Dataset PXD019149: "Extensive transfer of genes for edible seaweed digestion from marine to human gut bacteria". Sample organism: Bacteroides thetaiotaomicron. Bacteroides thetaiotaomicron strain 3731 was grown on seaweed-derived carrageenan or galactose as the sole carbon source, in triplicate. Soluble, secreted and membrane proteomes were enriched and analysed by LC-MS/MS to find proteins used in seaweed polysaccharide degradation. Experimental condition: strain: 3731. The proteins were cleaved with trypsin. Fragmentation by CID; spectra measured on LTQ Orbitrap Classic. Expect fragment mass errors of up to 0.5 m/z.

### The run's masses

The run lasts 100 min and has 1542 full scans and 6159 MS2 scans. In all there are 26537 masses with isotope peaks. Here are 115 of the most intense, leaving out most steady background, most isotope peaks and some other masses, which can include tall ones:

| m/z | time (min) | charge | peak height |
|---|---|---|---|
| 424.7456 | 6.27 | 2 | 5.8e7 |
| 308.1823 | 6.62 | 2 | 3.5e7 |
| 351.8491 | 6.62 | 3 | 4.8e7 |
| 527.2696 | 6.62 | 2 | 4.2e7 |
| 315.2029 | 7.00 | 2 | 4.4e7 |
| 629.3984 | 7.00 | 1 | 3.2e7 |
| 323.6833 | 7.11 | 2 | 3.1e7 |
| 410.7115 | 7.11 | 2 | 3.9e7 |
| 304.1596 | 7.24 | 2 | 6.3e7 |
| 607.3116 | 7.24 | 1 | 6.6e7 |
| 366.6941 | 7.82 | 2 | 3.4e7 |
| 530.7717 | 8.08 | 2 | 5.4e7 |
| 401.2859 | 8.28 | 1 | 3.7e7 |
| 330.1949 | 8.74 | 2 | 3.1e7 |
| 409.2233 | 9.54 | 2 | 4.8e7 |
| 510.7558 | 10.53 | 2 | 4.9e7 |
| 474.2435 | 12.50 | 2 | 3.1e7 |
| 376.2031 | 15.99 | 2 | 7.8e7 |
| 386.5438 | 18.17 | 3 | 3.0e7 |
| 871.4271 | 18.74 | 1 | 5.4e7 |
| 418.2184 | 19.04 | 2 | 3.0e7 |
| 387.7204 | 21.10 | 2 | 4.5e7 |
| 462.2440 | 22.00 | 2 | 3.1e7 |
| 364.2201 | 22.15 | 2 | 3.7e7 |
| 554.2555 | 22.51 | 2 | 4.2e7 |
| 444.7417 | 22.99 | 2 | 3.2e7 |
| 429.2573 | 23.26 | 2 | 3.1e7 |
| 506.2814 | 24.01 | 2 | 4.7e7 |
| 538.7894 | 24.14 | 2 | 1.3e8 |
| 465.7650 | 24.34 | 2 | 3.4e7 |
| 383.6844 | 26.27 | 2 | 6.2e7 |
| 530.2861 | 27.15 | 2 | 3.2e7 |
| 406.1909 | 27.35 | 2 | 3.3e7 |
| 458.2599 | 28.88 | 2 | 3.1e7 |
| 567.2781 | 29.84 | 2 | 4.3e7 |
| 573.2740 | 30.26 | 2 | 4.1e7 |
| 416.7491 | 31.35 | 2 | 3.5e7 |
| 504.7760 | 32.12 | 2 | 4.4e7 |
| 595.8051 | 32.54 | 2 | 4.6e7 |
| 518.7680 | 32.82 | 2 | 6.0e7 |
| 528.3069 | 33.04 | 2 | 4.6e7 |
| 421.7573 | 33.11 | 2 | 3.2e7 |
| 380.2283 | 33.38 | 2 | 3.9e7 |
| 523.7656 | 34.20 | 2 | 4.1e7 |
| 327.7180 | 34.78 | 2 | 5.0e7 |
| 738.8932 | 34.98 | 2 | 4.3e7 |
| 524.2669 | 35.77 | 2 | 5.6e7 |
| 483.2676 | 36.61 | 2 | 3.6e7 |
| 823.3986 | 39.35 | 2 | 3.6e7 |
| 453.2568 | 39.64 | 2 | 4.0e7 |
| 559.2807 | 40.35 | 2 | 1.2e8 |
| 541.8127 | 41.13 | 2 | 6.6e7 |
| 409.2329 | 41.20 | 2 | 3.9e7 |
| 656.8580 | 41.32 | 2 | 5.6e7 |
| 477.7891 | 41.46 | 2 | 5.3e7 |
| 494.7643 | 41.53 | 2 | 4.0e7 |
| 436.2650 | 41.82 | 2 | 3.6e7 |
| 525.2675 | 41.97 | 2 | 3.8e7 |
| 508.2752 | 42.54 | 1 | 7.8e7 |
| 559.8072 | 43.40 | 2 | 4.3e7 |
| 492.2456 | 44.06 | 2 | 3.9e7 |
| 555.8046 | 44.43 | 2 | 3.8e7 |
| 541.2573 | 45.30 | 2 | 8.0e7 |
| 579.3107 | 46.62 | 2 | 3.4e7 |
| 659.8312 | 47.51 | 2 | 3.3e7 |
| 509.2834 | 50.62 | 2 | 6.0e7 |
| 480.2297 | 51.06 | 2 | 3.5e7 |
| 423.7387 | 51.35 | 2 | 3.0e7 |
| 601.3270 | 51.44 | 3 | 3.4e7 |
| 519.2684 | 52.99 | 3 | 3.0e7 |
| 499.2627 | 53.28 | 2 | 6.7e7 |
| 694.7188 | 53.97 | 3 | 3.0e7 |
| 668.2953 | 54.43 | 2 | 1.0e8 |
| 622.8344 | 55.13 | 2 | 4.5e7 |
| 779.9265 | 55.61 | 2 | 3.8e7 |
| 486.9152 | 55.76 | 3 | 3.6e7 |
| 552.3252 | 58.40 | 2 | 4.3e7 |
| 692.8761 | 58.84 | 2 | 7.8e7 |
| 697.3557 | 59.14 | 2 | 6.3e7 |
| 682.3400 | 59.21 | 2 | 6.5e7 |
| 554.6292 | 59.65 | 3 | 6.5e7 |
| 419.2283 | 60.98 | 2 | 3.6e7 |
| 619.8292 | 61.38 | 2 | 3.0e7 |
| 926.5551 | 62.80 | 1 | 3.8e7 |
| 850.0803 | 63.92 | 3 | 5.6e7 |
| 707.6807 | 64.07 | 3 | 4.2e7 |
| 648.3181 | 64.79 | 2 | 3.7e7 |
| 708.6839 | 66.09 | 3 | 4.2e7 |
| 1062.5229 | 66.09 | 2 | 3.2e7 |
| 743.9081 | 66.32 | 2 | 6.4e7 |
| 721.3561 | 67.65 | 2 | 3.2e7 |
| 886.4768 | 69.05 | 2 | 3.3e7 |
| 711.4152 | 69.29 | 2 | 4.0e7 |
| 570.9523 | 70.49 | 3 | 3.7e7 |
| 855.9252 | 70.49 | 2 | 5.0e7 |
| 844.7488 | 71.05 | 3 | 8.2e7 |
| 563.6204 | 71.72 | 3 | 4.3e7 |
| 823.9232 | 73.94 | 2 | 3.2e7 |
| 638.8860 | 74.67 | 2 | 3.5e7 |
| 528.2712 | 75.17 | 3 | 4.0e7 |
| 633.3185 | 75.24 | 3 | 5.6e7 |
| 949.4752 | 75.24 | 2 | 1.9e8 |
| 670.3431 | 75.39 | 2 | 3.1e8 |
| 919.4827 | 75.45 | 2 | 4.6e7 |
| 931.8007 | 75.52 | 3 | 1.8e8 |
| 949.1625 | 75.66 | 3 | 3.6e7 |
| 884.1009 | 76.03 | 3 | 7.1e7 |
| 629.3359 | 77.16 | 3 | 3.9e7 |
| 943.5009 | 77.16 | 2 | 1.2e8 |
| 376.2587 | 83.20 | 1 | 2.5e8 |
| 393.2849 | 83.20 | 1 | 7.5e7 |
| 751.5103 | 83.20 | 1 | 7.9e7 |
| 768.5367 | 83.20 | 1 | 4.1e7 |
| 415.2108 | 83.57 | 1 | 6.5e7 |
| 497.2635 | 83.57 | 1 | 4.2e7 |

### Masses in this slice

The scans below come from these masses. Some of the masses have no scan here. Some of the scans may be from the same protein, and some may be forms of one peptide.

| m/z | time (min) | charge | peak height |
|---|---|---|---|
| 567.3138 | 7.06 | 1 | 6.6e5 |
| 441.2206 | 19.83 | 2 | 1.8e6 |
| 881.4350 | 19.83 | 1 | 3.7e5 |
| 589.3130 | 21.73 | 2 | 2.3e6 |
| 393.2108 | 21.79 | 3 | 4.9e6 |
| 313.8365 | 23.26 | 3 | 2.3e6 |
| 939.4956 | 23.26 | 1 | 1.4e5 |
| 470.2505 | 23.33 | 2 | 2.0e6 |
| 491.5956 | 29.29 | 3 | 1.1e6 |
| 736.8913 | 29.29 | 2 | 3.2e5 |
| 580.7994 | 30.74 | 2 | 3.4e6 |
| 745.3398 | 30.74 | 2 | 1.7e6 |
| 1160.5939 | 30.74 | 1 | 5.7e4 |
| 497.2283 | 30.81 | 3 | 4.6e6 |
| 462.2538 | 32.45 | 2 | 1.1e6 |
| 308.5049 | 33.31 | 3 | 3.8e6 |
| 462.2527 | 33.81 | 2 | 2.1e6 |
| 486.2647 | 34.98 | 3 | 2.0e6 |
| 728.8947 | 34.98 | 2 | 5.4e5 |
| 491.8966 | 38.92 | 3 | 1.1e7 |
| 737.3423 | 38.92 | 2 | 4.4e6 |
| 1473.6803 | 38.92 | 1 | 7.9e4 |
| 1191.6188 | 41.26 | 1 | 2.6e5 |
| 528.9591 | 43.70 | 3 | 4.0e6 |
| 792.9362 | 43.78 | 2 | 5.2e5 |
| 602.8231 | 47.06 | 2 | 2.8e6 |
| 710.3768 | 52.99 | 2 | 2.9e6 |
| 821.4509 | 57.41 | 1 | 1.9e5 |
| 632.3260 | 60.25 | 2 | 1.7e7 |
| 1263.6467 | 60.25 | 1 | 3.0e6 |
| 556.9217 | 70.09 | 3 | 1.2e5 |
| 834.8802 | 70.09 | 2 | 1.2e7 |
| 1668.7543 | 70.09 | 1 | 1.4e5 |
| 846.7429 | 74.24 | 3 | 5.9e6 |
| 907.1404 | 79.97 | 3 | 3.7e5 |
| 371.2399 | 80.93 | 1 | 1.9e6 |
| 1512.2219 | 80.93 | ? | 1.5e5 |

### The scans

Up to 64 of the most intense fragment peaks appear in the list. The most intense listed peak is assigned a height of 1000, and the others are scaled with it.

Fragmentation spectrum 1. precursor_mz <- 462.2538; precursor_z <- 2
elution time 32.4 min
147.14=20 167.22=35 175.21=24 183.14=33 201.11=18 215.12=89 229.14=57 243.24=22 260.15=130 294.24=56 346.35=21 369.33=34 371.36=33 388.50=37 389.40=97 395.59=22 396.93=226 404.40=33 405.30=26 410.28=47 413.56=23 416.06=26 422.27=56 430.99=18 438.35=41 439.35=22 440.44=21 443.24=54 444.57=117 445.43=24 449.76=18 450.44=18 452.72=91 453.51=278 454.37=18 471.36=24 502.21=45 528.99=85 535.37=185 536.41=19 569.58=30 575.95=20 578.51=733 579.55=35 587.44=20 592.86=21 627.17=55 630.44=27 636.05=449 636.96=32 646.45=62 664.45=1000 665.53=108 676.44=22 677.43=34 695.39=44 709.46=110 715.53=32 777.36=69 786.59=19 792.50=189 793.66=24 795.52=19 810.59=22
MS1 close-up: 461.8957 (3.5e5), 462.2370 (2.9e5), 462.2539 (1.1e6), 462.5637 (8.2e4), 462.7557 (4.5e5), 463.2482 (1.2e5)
Rank 1: MKEIQFK
Match confidence: very strong, 99%
Peak assignments:
- y1, 147.14
- y2, 294.24
- y3, 422.27
- y4, 535.37
- y5, 664.45
- y6, 792.50
- y6++, 396.93
- b2, 260.15
- b4, 502.21
- b5, 630.44
- b6, 777.36
- y5-H2O, 646.45
- b2-NH3, 243.24
- b6++ or b3, 389.40
- parent-H2O++, 453.51
- y4 isotope, 536.41
- y5 isotope, 665.53
- y6 isotope, 793.66

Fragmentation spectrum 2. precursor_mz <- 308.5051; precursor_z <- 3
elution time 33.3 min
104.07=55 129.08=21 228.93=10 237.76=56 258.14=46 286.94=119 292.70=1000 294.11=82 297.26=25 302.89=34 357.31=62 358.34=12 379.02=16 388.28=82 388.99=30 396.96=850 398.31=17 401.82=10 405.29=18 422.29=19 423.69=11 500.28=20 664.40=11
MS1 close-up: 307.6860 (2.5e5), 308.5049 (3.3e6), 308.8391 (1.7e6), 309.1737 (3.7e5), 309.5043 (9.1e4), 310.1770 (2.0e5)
The same neutral mass as scan 1, at another charge. Shared peaks include that scan's y2, y5 and y6++.
Rank 1: MKEIQFK
Match confidence: very strong, 99%
Peak assignments:
- y2, 294.11
- y5, 664.40
- y6++, 396.96
- y1-H2O, 129.08

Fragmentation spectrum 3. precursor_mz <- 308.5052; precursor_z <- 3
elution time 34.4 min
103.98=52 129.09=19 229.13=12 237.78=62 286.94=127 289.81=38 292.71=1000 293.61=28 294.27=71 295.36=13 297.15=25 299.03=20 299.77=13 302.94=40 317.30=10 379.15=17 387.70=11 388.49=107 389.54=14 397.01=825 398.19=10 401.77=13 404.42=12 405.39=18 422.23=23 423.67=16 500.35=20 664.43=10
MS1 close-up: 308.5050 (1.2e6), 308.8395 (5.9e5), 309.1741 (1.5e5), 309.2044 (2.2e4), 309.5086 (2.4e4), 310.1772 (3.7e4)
The same neutral mass as scan 1, in a different charge state, but 2 min later. The peaks in common include that scan's y2, y3 and y6++.
Rank 1: MKEIQFK
Match confidence: very strong, 99%
Peak assignments:
- y2, 294.27
- y3, 422.23
- y6++, 397.01
- parent-H2O+++, 302.94

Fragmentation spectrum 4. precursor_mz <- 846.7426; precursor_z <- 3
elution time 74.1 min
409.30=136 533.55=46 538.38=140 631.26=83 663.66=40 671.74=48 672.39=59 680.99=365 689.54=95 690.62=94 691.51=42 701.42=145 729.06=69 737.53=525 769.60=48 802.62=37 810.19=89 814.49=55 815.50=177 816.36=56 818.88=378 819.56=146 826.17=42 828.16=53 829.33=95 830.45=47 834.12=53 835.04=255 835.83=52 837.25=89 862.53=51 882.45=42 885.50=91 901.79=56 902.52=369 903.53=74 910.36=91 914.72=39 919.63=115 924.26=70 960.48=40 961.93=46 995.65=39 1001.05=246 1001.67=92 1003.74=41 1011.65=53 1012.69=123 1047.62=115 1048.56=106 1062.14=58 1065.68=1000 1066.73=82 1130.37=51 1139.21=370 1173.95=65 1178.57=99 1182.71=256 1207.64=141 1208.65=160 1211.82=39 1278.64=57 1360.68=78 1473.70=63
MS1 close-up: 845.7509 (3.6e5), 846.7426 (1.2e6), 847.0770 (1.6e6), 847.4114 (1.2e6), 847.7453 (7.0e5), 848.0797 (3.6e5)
Rank 1: ASLELNNKEFDVLYSNYEFSR
Match confidence: very strong, 99%
Peak assignments:
- y3, 409.30
- y4, 538.38
- y5, 701.42
- y6, 815.50
- y7, 902.52
- y8++, 533.55
- y9, 1178.57
- y13++, 835.04
- b11++, 631.26
- b12, 1360.68
- b12++, 680.99
- b13++, 737.53
- b14++, 818.88
- b15++, 862.53
- b16++, 919.63
- b17++, 1001.05
- b19++, 1139.21
- b20++, 1182.71
- y7-NH3, 885.50
- y8-H2O, 1047.62
- b14-H2O++, 810.19
- b18++ or y8, 1065.68
- y6 isotope, 816.36
- y7 isotope, 903.53

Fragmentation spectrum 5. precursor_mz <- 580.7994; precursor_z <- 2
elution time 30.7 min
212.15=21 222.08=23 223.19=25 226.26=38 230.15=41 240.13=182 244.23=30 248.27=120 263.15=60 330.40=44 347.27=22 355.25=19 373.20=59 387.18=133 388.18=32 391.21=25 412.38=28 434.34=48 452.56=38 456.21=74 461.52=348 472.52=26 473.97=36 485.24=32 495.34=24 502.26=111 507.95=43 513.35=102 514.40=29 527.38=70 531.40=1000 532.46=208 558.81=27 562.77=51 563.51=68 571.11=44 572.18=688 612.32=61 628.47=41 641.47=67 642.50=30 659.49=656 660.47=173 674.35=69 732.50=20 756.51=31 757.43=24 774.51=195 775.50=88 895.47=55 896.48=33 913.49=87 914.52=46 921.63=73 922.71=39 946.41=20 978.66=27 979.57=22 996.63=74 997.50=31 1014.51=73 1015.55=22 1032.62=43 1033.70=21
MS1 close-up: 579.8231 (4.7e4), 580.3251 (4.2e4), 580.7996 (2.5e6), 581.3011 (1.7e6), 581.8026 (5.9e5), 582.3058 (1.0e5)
Rank 1: (-17.03)-QQFDKPSVTK
Match confidence: very strong, 99%
Peak assignments:
- y2, 248.27
- y3, 347.27
- y4, 434.34
- y5, 531.40
- y6, 659.49
- y7, 774.51
- y8, 921.63
- y8++, 461.52
- b2, 240.13
- b3, 387.18
- b4, 502.26
- b8, 913.49
- b9, 1014.51
- y5-H2O, 513.35
- y6-H2O, 641.47
- y7-H2O, 756.51
- y9-NH3, 1032.62
- b2-H2O, 222.08
- b2-NH3, 223.19
- b4-NH3, 485.24
- b5-H2O, 612.32
- b8-H2O, 895.47
- b9-H2O, 996.63
- a2, 212.15
- parent-H2O++, 572.18
- b3 isotope, 388.18
- y5 isotope, 532.46
- y6 isotope, 660.47
- y7 isotope, 775.50
- b8 isotope, 914.52
- y8 isotope, 922.71
- b9 isotope, 1015.55
- y9-NH3 isotope, 1033.70

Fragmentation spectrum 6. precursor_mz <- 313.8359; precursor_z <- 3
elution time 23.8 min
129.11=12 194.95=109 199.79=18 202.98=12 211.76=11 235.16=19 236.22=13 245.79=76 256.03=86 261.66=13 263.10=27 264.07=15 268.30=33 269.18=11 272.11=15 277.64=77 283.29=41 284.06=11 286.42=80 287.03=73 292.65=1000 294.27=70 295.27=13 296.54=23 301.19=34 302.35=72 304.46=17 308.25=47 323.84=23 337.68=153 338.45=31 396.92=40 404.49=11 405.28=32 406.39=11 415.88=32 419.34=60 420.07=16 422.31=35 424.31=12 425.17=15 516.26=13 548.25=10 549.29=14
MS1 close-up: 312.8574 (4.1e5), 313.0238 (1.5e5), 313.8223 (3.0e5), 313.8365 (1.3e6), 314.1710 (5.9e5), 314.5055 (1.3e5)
Against scan 3, this peptide measures about 15.99 Da heavier. Shared peaks include that scan's y2, y3 and y6++.
Rank 1: M(+15.99)KEIQFK
Match confidence: strong, 90%
Peak assignments:
- y2, 294.27
- y3, 422.31
- y4++, 268.30
- y6++, 396.92

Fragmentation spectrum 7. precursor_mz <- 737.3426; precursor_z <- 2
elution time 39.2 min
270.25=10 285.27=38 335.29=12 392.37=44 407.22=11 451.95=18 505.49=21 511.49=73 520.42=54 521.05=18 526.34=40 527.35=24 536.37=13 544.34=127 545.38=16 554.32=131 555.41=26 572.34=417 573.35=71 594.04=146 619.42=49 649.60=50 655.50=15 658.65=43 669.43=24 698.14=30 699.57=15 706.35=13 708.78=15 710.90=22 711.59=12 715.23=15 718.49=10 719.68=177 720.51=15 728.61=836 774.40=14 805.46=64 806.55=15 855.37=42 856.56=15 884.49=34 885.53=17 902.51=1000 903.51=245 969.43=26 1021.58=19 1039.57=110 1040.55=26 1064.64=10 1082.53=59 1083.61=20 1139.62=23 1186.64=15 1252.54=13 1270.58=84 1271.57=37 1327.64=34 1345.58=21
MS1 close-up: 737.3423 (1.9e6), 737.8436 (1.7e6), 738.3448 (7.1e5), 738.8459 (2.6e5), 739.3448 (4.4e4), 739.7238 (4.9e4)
Rank 1: GTEFHPGENIGMGK
Match confidence: very strong, 99%
Peak assignments:
- y4, 392.37
- y5, 505.49
- y6, 619.42
- y8, 805.46
- y9, 902.51
- y10, 1039.57
- y10++, 520.42
- y11++, 594.04
- y12++, 658.65
- b5, 572.34
- b6, 669.43
- b8, 855.37
- b9, 969.43
- b10, 1082.53
- b11, 1139.62
- b12, 1270.58
- b13, 1327.64
- y9-H2O, 884.49
- y10-H2O++, 511.49
- b5-H2O, 554.32
- a5, 544.34
- parent-H2O++, 728.61
- b5-H2O isotope, 555.41
- b5 isotope, 573.35
- y8 isotope, 806.55
- b8 isotope, 856.56
- y9 isotope, 903.51
- y10 isotope, 1040.55
- b10 isotope, 1083.61
- b12 isotope, 1271.57

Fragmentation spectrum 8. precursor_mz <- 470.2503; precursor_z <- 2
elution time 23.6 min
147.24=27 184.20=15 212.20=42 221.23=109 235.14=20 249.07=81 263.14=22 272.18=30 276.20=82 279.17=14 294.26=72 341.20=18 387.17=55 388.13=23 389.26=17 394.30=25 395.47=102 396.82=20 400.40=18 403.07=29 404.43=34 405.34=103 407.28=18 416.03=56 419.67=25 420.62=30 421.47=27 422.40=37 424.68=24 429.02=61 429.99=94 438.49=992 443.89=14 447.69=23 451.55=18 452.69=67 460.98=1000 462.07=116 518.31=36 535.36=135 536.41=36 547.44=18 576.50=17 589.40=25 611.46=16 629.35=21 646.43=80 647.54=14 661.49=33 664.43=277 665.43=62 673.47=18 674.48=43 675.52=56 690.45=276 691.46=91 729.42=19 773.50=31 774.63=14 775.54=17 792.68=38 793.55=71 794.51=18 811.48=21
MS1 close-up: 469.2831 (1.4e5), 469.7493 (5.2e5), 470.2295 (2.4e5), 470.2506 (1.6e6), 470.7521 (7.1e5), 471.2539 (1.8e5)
Against scan 1, the neutral mass is about 15.99 Da heavier. Shared peaks include scan 1's y1, y2, y3, y4, y5 and y6. Moved by the same mass: scan 1's b2 to 276.20, b4 to 518.31, b6 to 793.55.
Rank 1: M(+15.99)KEIQFK
Match confidence: very strong, 99%
Peak assignments:
- y1, 147.24
- y2, 294.26
- y3, 422.40
- y4, 535.36
- y5, 664.43
- y6, 792.68
- b2, 276.20
- b4, 518.31
- b6, 793.55
- b3-H2O, 387.17
- b5-NH3, 629.35
- b3 or y3-NH3, 405.34
- parent-H2O++, 460.98
- y4 isotope, 536.41
- y5 isotope, 665.43
- b6 isotope, 794.51

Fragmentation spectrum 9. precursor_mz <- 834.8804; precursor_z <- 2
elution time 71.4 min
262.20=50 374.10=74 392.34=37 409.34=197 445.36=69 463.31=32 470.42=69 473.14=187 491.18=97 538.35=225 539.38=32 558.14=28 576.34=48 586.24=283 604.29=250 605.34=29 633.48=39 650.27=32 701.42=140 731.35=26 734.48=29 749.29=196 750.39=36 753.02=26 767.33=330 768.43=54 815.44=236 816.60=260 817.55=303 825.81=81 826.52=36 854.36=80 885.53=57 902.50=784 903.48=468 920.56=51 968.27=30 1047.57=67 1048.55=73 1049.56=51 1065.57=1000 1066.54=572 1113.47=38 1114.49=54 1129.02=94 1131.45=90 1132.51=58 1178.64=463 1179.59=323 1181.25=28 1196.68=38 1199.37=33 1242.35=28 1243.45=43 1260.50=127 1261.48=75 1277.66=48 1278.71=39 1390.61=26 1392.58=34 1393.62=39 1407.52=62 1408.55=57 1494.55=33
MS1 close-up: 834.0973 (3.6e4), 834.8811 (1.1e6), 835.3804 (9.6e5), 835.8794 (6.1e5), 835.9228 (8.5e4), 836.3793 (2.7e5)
Compared with scan 4, this peptide measures about 869.46 Da lighter. Shared peaks include scan 4's y3, y4, y5, y6, y7 and y9. Moved by the same mass: that scan's b12 to 491.18 (b4 here).
Rank 1: EFDVLYSNYEFSR
Match confidence: very strong, 99%
Peak assignments:
- y2, 262.20
- y3, 409.34
- y4, 538.35
- y5, 701.42
- y6, 815.44
- y7, 902.50
- y8, 1065.57
- y9, 1178.64
- y10, 1277.66
- y11, 1392.58
- b4, 491.18
- b5, 604.29
- b6, 767.33
- b7, 854.36
- b9, 1131.45
- b10, 1260.50
- b11, 1407.52
- b12, 1494.55
- y7-NH3, 885.53
- y8-H2O, 1047.57
- y8-NH3, 1048.55
- b3-H2O, 374.10
- b4-H2O, 473.14
- b5-H2O, 586.24
- b6-H2O, 749.29
- b9-H2O, 1113.47
- b9-NH3, 1114.49
- b10-NH3, 1243.45
- b11-NH3, 1390.61
- a4, 463.31
- a5, 576.34
- parent-H2O++, 825.81
- y4 isotope, 539.38
- b5 isotope, 605.34
- b6-H2O isotope, 750.39
- b6 isotope, 768.43
- y7 isotope, 903.48
- y8-NH3 isotope, 1049.56
- y8 isotope, 1066.54
- b9 isotope, 1132.51
- y9 isotope, 1179.59
- b10 isotope, 1261.48
- y10 isotope, 1278.71
- b11 isotope, 1408.55

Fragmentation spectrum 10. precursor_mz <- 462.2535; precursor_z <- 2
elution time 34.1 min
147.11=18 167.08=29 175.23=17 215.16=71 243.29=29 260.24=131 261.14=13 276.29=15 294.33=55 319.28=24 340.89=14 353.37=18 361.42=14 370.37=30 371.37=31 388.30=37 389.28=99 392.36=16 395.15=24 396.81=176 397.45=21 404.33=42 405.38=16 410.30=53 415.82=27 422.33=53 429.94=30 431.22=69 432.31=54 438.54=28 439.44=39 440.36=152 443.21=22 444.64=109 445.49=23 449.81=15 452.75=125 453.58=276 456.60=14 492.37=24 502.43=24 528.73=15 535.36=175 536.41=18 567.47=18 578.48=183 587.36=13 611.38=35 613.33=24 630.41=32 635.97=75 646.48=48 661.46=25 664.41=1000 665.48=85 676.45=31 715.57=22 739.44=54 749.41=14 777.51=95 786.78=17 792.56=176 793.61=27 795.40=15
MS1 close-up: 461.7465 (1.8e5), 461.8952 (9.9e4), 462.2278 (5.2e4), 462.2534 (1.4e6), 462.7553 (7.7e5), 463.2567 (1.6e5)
Same precursor as scan 1, but 2 min later. Recurring here: scan 1's b5, b6, y2, y3, y4, y5, y6 and y6++.
Rank 1: MKEIQFK
Match confidence: very strong, 99%
Peak assignments:
- y2, 294.33
- y3, 422.33
- y4, 535.36
- y5, 664.41
- y6, 792.56
- y6++, 396.81
- b2, 260.24
- b3, 389.28
- b4, 502.43
- b5, 630.41
- b6, 777.51
- y3-H2O, 404.33
- y5-H2O, 646.48
- b2-NH3, 243.29
- b3-H2O, 371.37
- b5-NH3, 613.33
- parent-H2O++, 453.58
- y4 isotope, 536.41
- y5 isotope, 665.48
- y6 isotope, 793.61

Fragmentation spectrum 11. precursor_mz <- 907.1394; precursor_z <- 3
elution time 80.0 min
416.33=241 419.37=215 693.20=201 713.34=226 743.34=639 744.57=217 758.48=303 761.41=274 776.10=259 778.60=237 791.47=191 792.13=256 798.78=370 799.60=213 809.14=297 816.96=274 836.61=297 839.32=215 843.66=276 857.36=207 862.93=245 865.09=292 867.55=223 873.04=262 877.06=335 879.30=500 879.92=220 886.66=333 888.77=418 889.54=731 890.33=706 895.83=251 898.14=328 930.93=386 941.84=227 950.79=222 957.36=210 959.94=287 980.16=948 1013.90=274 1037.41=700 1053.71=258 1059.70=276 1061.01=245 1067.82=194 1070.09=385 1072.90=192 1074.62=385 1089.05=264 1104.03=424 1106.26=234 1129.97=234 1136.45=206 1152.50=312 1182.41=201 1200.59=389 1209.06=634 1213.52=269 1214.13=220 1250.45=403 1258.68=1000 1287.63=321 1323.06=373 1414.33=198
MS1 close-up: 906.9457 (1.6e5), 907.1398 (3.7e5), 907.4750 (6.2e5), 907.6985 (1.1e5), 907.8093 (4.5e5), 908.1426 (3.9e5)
Rank 1: DGNIITGMGPGAAM(+15.99)EFALTIVDLLVGK
Match confidence: moderate, 75%
Close rivals: DGNIITGM(+15.99)GPGAAMEFALTIVDLLVGK, very weak, 10%
These differ only in where the modification sits.
Peak assignments (top candidate):
- y4, 416.33
- y7, 743.34
- y9, 957.36
- y18++, 930.93
- y19++, 959.94
- y22++, 1104.03
- b23++, 1152.50
- b24++, 1209.06
- b25++, 1258.68
- b26++, 1287.63
- b18-H2O++, 873.04
- b20-H2O++, 980.16
- y21++ or y10-NH3, 1053.71

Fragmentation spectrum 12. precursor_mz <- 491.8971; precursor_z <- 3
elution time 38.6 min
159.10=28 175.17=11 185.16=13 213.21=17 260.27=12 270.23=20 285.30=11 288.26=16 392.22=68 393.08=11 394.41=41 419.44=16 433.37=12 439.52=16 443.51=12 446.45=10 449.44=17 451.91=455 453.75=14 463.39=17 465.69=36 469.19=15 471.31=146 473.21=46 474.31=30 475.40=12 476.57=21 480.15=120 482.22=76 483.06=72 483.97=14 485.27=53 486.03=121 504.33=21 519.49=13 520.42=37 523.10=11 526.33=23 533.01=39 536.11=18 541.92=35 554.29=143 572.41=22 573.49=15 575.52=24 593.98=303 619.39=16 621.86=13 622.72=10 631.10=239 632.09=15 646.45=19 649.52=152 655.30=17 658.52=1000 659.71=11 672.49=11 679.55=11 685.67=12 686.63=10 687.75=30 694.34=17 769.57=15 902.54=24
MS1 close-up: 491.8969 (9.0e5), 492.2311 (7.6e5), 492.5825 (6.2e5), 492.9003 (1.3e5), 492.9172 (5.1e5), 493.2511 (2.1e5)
The same neutral mass as scan 7, in a different charge state. Recurring here: scan 7's b5, y4, y9, y10++, y11++ and y12++.
Rank 1: GTEFHPGENIGMGK
Match confidence: very strong, 99%
Peak assignments:
- y4, 392.22
- y9, 902.54
- y9++, 451.91
- y10++, 520.42
- y11++, 593.98
- y12++, 658.52
- b2, 159.10
- b5, 572.41
- b9++, 485.27
- b10++, 541.92
- y12-H2O++, 649.52
- b5-H2O, 554.29
- parent-H2O+++, 486.03
- y4 isotope, 393.08

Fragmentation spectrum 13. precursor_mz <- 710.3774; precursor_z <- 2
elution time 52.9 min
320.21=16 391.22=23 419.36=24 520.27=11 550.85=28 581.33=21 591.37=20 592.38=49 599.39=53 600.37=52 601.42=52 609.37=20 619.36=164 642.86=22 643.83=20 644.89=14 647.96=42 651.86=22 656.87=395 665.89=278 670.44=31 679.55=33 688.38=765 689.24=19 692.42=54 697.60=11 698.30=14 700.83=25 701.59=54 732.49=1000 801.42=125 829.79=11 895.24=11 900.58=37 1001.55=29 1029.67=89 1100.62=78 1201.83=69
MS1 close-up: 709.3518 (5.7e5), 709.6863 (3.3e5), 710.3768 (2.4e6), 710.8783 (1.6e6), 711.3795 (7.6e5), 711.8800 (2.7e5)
Rank 1: RYVSIIPAEATEA
Match confidence: very strong, 98%
Peak assignments:
- y4, 391.22
- y5, 520.27
- y7, 688.38
- y8, 801.42
- y10, 1001.55
- b3, 419.36
- b5, 619.36
- b6, 732.49
- b8, 900.58
- b9, 1029.67
- b11, 1201.83
- b12++, 665.89
- y7-H2O, 670.44
- b12-H2O++, 656.87
- parent-H2O++, 701.59
- y7 isotope, 689.24

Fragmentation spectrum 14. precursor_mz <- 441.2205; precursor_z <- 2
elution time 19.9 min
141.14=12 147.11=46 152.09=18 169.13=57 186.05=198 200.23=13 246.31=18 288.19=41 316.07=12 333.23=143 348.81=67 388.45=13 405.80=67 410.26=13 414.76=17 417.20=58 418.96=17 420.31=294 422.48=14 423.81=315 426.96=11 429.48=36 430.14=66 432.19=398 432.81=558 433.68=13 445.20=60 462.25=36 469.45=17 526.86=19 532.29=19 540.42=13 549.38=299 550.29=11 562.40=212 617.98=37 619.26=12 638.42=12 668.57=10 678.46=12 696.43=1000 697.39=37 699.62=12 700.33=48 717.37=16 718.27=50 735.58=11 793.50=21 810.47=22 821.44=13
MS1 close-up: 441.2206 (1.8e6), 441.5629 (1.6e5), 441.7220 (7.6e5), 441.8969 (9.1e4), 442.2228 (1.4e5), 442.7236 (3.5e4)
Rank 1: ANFESSVK
Match confidence: very strong, 99%
Peak assignments:
- y1, 147.11
- y4, 420.31
- y5, 549.38
- y6, 696.43
- y6++, 348.81
- y7, 810.47
- y7++, 405.80
- b2, 186.05
- b4, 462.25
- y7-NH3, 793.50
- b2-NH3, 169.13
- b4-NH3, 445.20
- b7-NH3, 718.27
- b3 or y3, 333.23
- parent-H2O++, 432.19
- y5 isotope, 550.29
- y6 isotope, 697.39

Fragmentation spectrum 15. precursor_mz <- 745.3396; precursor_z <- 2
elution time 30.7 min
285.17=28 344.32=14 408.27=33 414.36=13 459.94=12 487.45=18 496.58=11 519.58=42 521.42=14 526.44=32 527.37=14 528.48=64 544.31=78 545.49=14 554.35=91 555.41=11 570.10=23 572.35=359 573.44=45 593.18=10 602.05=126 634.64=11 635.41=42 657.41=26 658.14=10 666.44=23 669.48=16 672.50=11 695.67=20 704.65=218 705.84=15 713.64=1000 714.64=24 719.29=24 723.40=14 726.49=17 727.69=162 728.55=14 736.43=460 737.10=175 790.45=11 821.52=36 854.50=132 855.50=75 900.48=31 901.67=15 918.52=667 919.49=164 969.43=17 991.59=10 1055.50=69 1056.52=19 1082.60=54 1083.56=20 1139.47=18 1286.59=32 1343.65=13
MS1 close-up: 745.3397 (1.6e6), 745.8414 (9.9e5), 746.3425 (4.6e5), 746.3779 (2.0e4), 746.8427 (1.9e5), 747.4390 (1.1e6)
Against scan 7, this peptide measures about 15.99 Da heavier. Recurring here: that scan's b5, b8 and b10. Moved by the same mass: that scan's b12 to 1286.59, b13 to 1343.65, y4 to 408.27, y6 to 635.41, y8 to 821.52.
Rank 1: GTEFHPGENIGM(+15.99)GK
Match confidence: very strong, 99%
Peak assignments:
- y4, 408.27
- y6, 635.41
- y8, 821.52
- y9, 918.52
- y10, 1055.50
- y10++, 528.48
- y11++, 602.05
- y12++, 666.44
- b5, 572.35
- b8, 855.50
- b10, 1082.60
- b12, 1286.59
- b13, 1343.65
- y9-H2O, 900.48
- y12-H2O++, 657.41
- b5-H2O, 554.35
- a5, 544.31
- parent-H2O++, 736.43
- b5-H2O isotope, 555.41
- b5 isotope, 573.44
- y9-H2O isotope, 901.67
- y9 isotope, 919.49
- y10 isotope, 1056.52
- b10 isotope, 1083.56

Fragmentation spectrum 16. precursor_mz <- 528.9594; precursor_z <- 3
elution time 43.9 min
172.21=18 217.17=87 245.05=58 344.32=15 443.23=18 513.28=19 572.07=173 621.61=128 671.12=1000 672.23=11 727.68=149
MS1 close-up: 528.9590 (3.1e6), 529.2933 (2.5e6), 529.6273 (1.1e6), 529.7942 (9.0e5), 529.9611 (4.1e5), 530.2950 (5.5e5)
Rank 1: MIVVPVKEGENIEK
Match confidence: strong, 90%
Peak assignments:
- y10++, 572.07
- y11++, 621.61
- y12++, 671.12
- y13++, 727.68
- b2, 245.05
- b4, 443.23
- a2, 217.17

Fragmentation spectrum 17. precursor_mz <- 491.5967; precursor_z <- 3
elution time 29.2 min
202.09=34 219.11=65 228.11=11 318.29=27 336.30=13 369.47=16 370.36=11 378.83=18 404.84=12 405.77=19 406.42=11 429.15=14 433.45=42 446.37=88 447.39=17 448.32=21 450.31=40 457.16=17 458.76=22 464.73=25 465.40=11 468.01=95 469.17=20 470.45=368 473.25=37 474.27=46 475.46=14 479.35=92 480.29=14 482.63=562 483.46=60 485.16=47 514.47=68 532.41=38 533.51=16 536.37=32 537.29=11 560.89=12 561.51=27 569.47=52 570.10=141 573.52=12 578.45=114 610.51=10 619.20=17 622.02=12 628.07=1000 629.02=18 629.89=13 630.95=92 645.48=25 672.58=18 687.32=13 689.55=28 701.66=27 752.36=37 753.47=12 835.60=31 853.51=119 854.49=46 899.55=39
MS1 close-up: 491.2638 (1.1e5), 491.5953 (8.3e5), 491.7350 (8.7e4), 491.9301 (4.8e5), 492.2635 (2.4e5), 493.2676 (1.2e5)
Rank 1: AM(+15.99)VQKPLQDGLEK
Match confidence: very strong, 99%
Peak assignments:
- y5, 561.51
- y6, 689.55
- y8, 899.55
- y8++, 450.31
- y10++, 578.45
- y11++, 628.07
- y12++, 701.66
- y12+++, 468.01
- b2, 219.11
- b3, 318.29
- y4 or b4, 446.37

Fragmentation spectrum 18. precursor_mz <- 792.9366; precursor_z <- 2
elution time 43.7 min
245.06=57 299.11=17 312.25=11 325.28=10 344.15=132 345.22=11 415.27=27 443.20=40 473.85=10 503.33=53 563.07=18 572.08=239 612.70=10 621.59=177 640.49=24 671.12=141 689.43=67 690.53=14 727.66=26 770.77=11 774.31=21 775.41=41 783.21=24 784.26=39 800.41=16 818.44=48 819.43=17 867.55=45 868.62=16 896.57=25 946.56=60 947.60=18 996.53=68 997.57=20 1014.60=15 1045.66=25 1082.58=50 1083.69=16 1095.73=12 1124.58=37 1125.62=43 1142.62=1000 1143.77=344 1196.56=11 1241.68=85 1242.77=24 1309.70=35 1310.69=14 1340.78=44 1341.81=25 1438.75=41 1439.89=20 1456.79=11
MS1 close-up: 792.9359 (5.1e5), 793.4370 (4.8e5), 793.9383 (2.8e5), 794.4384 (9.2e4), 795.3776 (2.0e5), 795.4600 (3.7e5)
The same neutral mass as scan 16, in a different charge state and at about the same time. Recurring here: scan 16's b2, b4, y10++, y11++, y12++ and y13++.
Rank 1: MIVVPVKEGENIEK
Match confidence: very strong, 99%
Peak assignments:
- y4, 503.33
- y6, 689.43
- y7, 818.44
- y8, 946.56
- y9, 1045.66
- y10, 1142.62
- y10++, 572.08
- y11, 1241.68
- y11++, 621.59
- y12, 1340.78
- y12++, 671.12
- y13++, 727.66
- b2, 245.06
- b3, 344.15
- b4, 443.20
- b8, 896.57
- b10, 1082.58
- b12, 1309.70
- b13, 1438.75
- y7-H2O, 800.41
- y10-H2O, 1124.58
- y10-NH3, 1125.62
- a4, 415.27
- y6 isotope, 690.53
- y7 isotope, 819.43
- y8 isotope, 947.60
- b10 isotope, 1083.69
- y10 isotope, 1143.77
- y11 isotope, 1242.77
- b12 isotope, 1310.69
- y12 isotope, 1341.81
- b13 isotope, 1439.89

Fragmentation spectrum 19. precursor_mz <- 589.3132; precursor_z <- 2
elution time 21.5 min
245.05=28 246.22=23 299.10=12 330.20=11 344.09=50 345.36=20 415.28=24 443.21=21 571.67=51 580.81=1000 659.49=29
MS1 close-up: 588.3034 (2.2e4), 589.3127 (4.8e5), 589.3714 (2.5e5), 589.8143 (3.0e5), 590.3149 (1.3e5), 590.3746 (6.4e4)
Rank 1: QQFDKPSVTK
Match confidence: weak, 60%
Close rivals: something else, weak, 40%
Peak assignments:
- y6, 659.49

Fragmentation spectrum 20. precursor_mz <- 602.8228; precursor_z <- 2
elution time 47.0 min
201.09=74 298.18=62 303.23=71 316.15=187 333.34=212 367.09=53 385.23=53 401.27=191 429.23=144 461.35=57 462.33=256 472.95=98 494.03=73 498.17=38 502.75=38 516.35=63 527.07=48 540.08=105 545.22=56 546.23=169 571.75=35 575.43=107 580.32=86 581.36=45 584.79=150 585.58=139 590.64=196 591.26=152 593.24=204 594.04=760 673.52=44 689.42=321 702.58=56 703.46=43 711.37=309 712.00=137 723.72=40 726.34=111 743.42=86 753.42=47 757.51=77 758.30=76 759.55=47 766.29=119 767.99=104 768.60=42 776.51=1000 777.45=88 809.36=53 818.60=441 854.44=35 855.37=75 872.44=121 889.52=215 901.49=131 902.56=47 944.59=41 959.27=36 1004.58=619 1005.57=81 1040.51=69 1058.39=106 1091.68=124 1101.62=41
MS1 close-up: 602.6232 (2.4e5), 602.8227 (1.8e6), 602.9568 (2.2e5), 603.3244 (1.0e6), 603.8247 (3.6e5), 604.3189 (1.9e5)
Rank 1: LSDLSNLESVK
Match confidence: very strong, 99%
Peak assignments:
- y3, 333.34
- y4, 462.33
- y5, 575.43
- y6, 689.42
- y7, 776.51
- y8, 889.52
- y9, 1004.58
- y9++, 502.75
- y10, 1091.68
- y10++, 546.23
- b2, 201.09
- b3, 316.15
- b4, 429.23
- b5, 516.35
- b7, 743.42
- b8, 872.44
- b3-H2O, 298.18
- b7-NH3, 726.34
- b8-H2O, 854.44
- b8-NH3, 855.37
- b10-H2O, 1040.51
- a4, 401.27
- parent-H2O++, 594.04
- y7 isotope, 777.45
- y9 isotope, 1005.57

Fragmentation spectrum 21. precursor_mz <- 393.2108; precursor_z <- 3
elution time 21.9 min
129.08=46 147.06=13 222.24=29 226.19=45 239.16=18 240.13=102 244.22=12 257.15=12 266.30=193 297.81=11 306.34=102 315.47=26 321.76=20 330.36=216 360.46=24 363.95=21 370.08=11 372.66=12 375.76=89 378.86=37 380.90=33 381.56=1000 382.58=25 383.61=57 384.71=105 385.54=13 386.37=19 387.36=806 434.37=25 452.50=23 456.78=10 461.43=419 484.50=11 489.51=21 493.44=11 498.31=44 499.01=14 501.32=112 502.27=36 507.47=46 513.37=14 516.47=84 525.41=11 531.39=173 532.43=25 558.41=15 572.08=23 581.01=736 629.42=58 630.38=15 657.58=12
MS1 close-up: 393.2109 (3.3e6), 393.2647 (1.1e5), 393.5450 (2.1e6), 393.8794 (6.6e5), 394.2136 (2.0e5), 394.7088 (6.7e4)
Compared with scan 5, the neutral mass is about 17.03 Da heavier. Recurring here: scan 5's y4, y5 and y8++.
Rank 1: QQFDKPSVTK
Match confidence: very strong, 99%
Peak assignments:
- y4, 434.37
- y5, 531.39
- y5++, 266.30
- y6++, 330.36
- y8++, 461.43
- b2-NH3, 240.13
- b4-H2O, 501.32
- b9++ or y9-H2O++, 516.47
- parent-H2O+++, 387.36
- y5 isotope, 532.43

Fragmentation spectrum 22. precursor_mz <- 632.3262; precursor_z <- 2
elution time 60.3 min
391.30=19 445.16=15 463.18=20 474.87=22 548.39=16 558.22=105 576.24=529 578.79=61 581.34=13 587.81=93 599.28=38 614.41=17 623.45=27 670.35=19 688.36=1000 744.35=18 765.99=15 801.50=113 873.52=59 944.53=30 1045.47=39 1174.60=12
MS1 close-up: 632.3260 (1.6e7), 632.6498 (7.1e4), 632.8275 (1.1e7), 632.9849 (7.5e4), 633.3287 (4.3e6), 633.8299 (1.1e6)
Against scan 13, this peptide measures about 156.10 Da lighter. Recurring here: that scan's y7 and y8. Moved by the same mass: scan 13's b5 to 463.18 (b4 here), b6 to 576.24 (b5 here), b8 to 744.35 (b7 here), b9 to 873.52 (b8 here), b11 to 1045.47 (b10 here).
Rank 1: YVSIIPAEATEA
Match confidence: very strong, 99%
Peak assignments:
- y7, 688.36
- y8, 801.50
- b4, 463.18
- b5, 576.24
- b7, 744.35
- b8, 873.52
- b9, 944.53
- b10, 1045.47
- b11, 1174.60
- y7-H2O, 670.35
- b5-H2O, 558.22
- parent-H2O++, 623.45

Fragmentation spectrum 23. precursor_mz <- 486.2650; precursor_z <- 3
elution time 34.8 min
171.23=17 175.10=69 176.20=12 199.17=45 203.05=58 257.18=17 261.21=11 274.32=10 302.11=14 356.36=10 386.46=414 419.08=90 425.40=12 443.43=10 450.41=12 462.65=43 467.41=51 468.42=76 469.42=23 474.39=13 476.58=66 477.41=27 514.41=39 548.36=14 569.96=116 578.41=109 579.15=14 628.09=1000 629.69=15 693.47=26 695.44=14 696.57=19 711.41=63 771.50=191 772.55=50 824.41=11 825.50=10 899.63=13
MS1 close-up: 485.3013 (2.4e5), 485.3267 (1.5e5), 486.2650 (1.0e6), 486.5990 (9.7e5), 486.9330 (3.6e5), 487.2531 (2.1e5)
Against scan 17, this peptide measures about 16.00 Da lighter. The peaks in common include that scan's y10++ and y11++. Shifted by that mass, divided by the ion's charge: scan 17's b2 to 203.05, y12++ to 693.47, y12+++ to 462.65.
Rank 1: AMVQKPLQDGLEK
Match confidence: strong, 90%
Peak assignments:
- y9++, 514.41
- y10++, 578.41
- y11++, 628.09
- y11+++, 419.08
- y12++, 693.47
- y12+++, 462.65
- b2, 203.05
- a2, 175.10

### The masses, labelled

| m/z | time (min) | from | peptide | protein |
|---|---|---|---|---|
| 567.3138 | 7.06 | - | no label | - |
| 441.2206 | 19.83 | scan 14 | ANFESSVK | SRPBCC family protein (A0ABD7U7N4) |
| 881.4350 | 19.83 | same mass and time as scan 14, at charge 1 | ANFESSVK | SRPBCC family protein (A0ABD7U7N4) |
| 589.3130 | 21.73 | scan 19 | QQFDKPSVTK (uncertain) | rpsU, if the peptide is right |
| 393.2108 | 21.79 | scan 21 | QQFDKPSVTK | rpsU |
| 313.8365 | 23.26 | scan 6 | M(+15.99)KEIQFK | Type VI secretion system needle protein Hcp (A0A6I0N8T8) |
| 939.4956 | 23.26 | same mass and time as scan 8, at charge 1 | M(+15.99)KEIQFK | Type VI secretion system needle protein Hcp (A0A6I0N8T8) |
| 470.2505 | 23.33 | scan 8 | M(+15.99)KEIQFK | Type VI secretion system needle protein Hcp (A0A6I0N8T8) |
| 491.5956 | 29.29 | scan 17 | AM(+15.99)VQKPLQDGLEK | SRPBCC family protein (A0ABD7U7N4) |
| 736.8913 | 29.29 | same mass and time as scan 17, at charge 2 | AM(+15.99)VQKPLQDGLEK | SRPBCC family protein (A0ABD7U7N4) |
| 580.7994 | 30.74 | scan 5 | (-17.03)-QQFDKPSVTK | rpsU |
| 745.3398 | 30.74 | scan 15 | GTEFHPGENIGM(+15.99)GK | rpmA |
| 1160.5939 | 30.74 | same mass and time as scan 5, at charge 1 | (-17.03)-QQFDKPSVTK | rpsU |
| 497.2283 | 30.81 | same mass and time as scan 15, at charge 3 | GTEFHPGENIGM(+15.99)GK | rpmA |
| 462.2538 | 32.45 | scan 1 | MKEIQFK | Type VI secretion system needle protein Hcp (A0A6I0N8T8) |
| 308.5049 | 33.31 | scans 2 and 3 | MKEIQFK | Type VI secretion system needle protein Hcp (A0A6I0N8T8) |
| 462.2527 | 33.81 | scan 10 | MKEIQFK | Type VI secretion system needle protein Hcp (A0A6I0N8T8) |
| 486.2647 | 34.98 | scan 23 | AMVQKPLQDGLEK | SRPBCC family protein (A0ABD7U7N4) |
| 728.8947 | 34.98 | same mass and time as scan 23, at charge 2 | AMVQKPLQDGLEK | SRPBCC family protein (A0ABD7U7N4) |
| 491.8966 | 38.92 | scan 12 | GTEFHPGENIGMGK | rpmA |
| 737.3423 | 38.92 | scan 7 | GTEFHPGENIGMGK | rpmA |
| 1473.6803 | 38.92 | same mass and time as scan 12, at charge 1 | GTEFHPGENIGMGK | rpmA |
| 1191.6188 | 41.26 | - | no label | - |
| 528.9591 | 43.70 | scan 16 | MIVVPVKEGENIEK | rpsU |
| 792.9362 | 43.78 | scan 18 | MIVVPVKEGENIEK | rpsU |
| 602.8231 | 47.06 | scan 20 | LSDLSNLESVK | SRPBCC family protein (A0ABD7U7N4) |
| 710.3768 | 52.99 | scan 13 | RYVSIIPAEATEA | rpmA |
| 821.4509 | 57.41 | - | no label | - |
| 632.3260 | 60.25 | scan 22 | YVSIIPAEATEA | rpmA |
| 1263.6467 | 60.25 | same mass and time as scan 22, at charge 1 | YVSIIPAEATEA | rpmA |
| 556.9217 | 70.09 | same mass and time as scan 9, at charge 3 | EFDVLYSNYEFSR | Type VI secretion system needle protein Hcp (A0A6I0N8T8) |
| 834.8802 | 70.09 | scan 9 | EFDVLYSNYEFSR | Type VI secretion system needle protein Hcp (A0A6I0N8T8) |
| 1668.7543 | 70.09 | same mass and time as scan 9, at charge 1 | EFDVLYSNYEFSR | Type VI secretion system needle protein Hcp (A0A6I0N8T8) |
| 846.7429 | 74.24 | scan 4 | ASLELNNKEFDVLYSNYEFSR | Type VI secretion system needle protein Hcp (A0A6I0N8T8) |
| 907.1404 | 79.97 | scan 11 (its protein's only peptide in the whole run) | DGNIITGMGPGAAM(+15.99)EFALTIVDLLVGK (site uncertain) | DJ-1/PfpI family protein (A0A943DMP9) (rests on one peptide) |
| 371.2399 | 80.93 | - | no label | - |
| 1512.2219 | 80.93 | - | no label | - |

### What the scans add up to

- Scans 1, 2, 3, 4, 6, 8, 9 and 10: 3 peptides of Type VI secretion system needle protein Hcp (GAO51_12115, A0A6I0N8T8). These scans cover residues 5-25 and 81-87 of its 131 residues.
- Scans 5, 16, 18 and 21: 2 peptides of Small ribosomal subunit protein bS21 (rpsU, A0A0P0FA97). These scans cover residues 1-14 and 36-45 of its 63 residues. Scan 19 may belong here too.
- Scans 7, 12, 13, 15 and 22: 3 peptides of Large ribosomal subunit protein bL27 (rpmA, Q89ZR3). These scans cover residues 42-55 and 77-89 of its 89 residues.
- Scans 14, 17, 20 and 23: 3 peptides of SRPBCC family protein (KQP68_04915, A0ABD7U7N4). These scans cover residues 2-9, 22-32 and 114-126 of its 136 residues.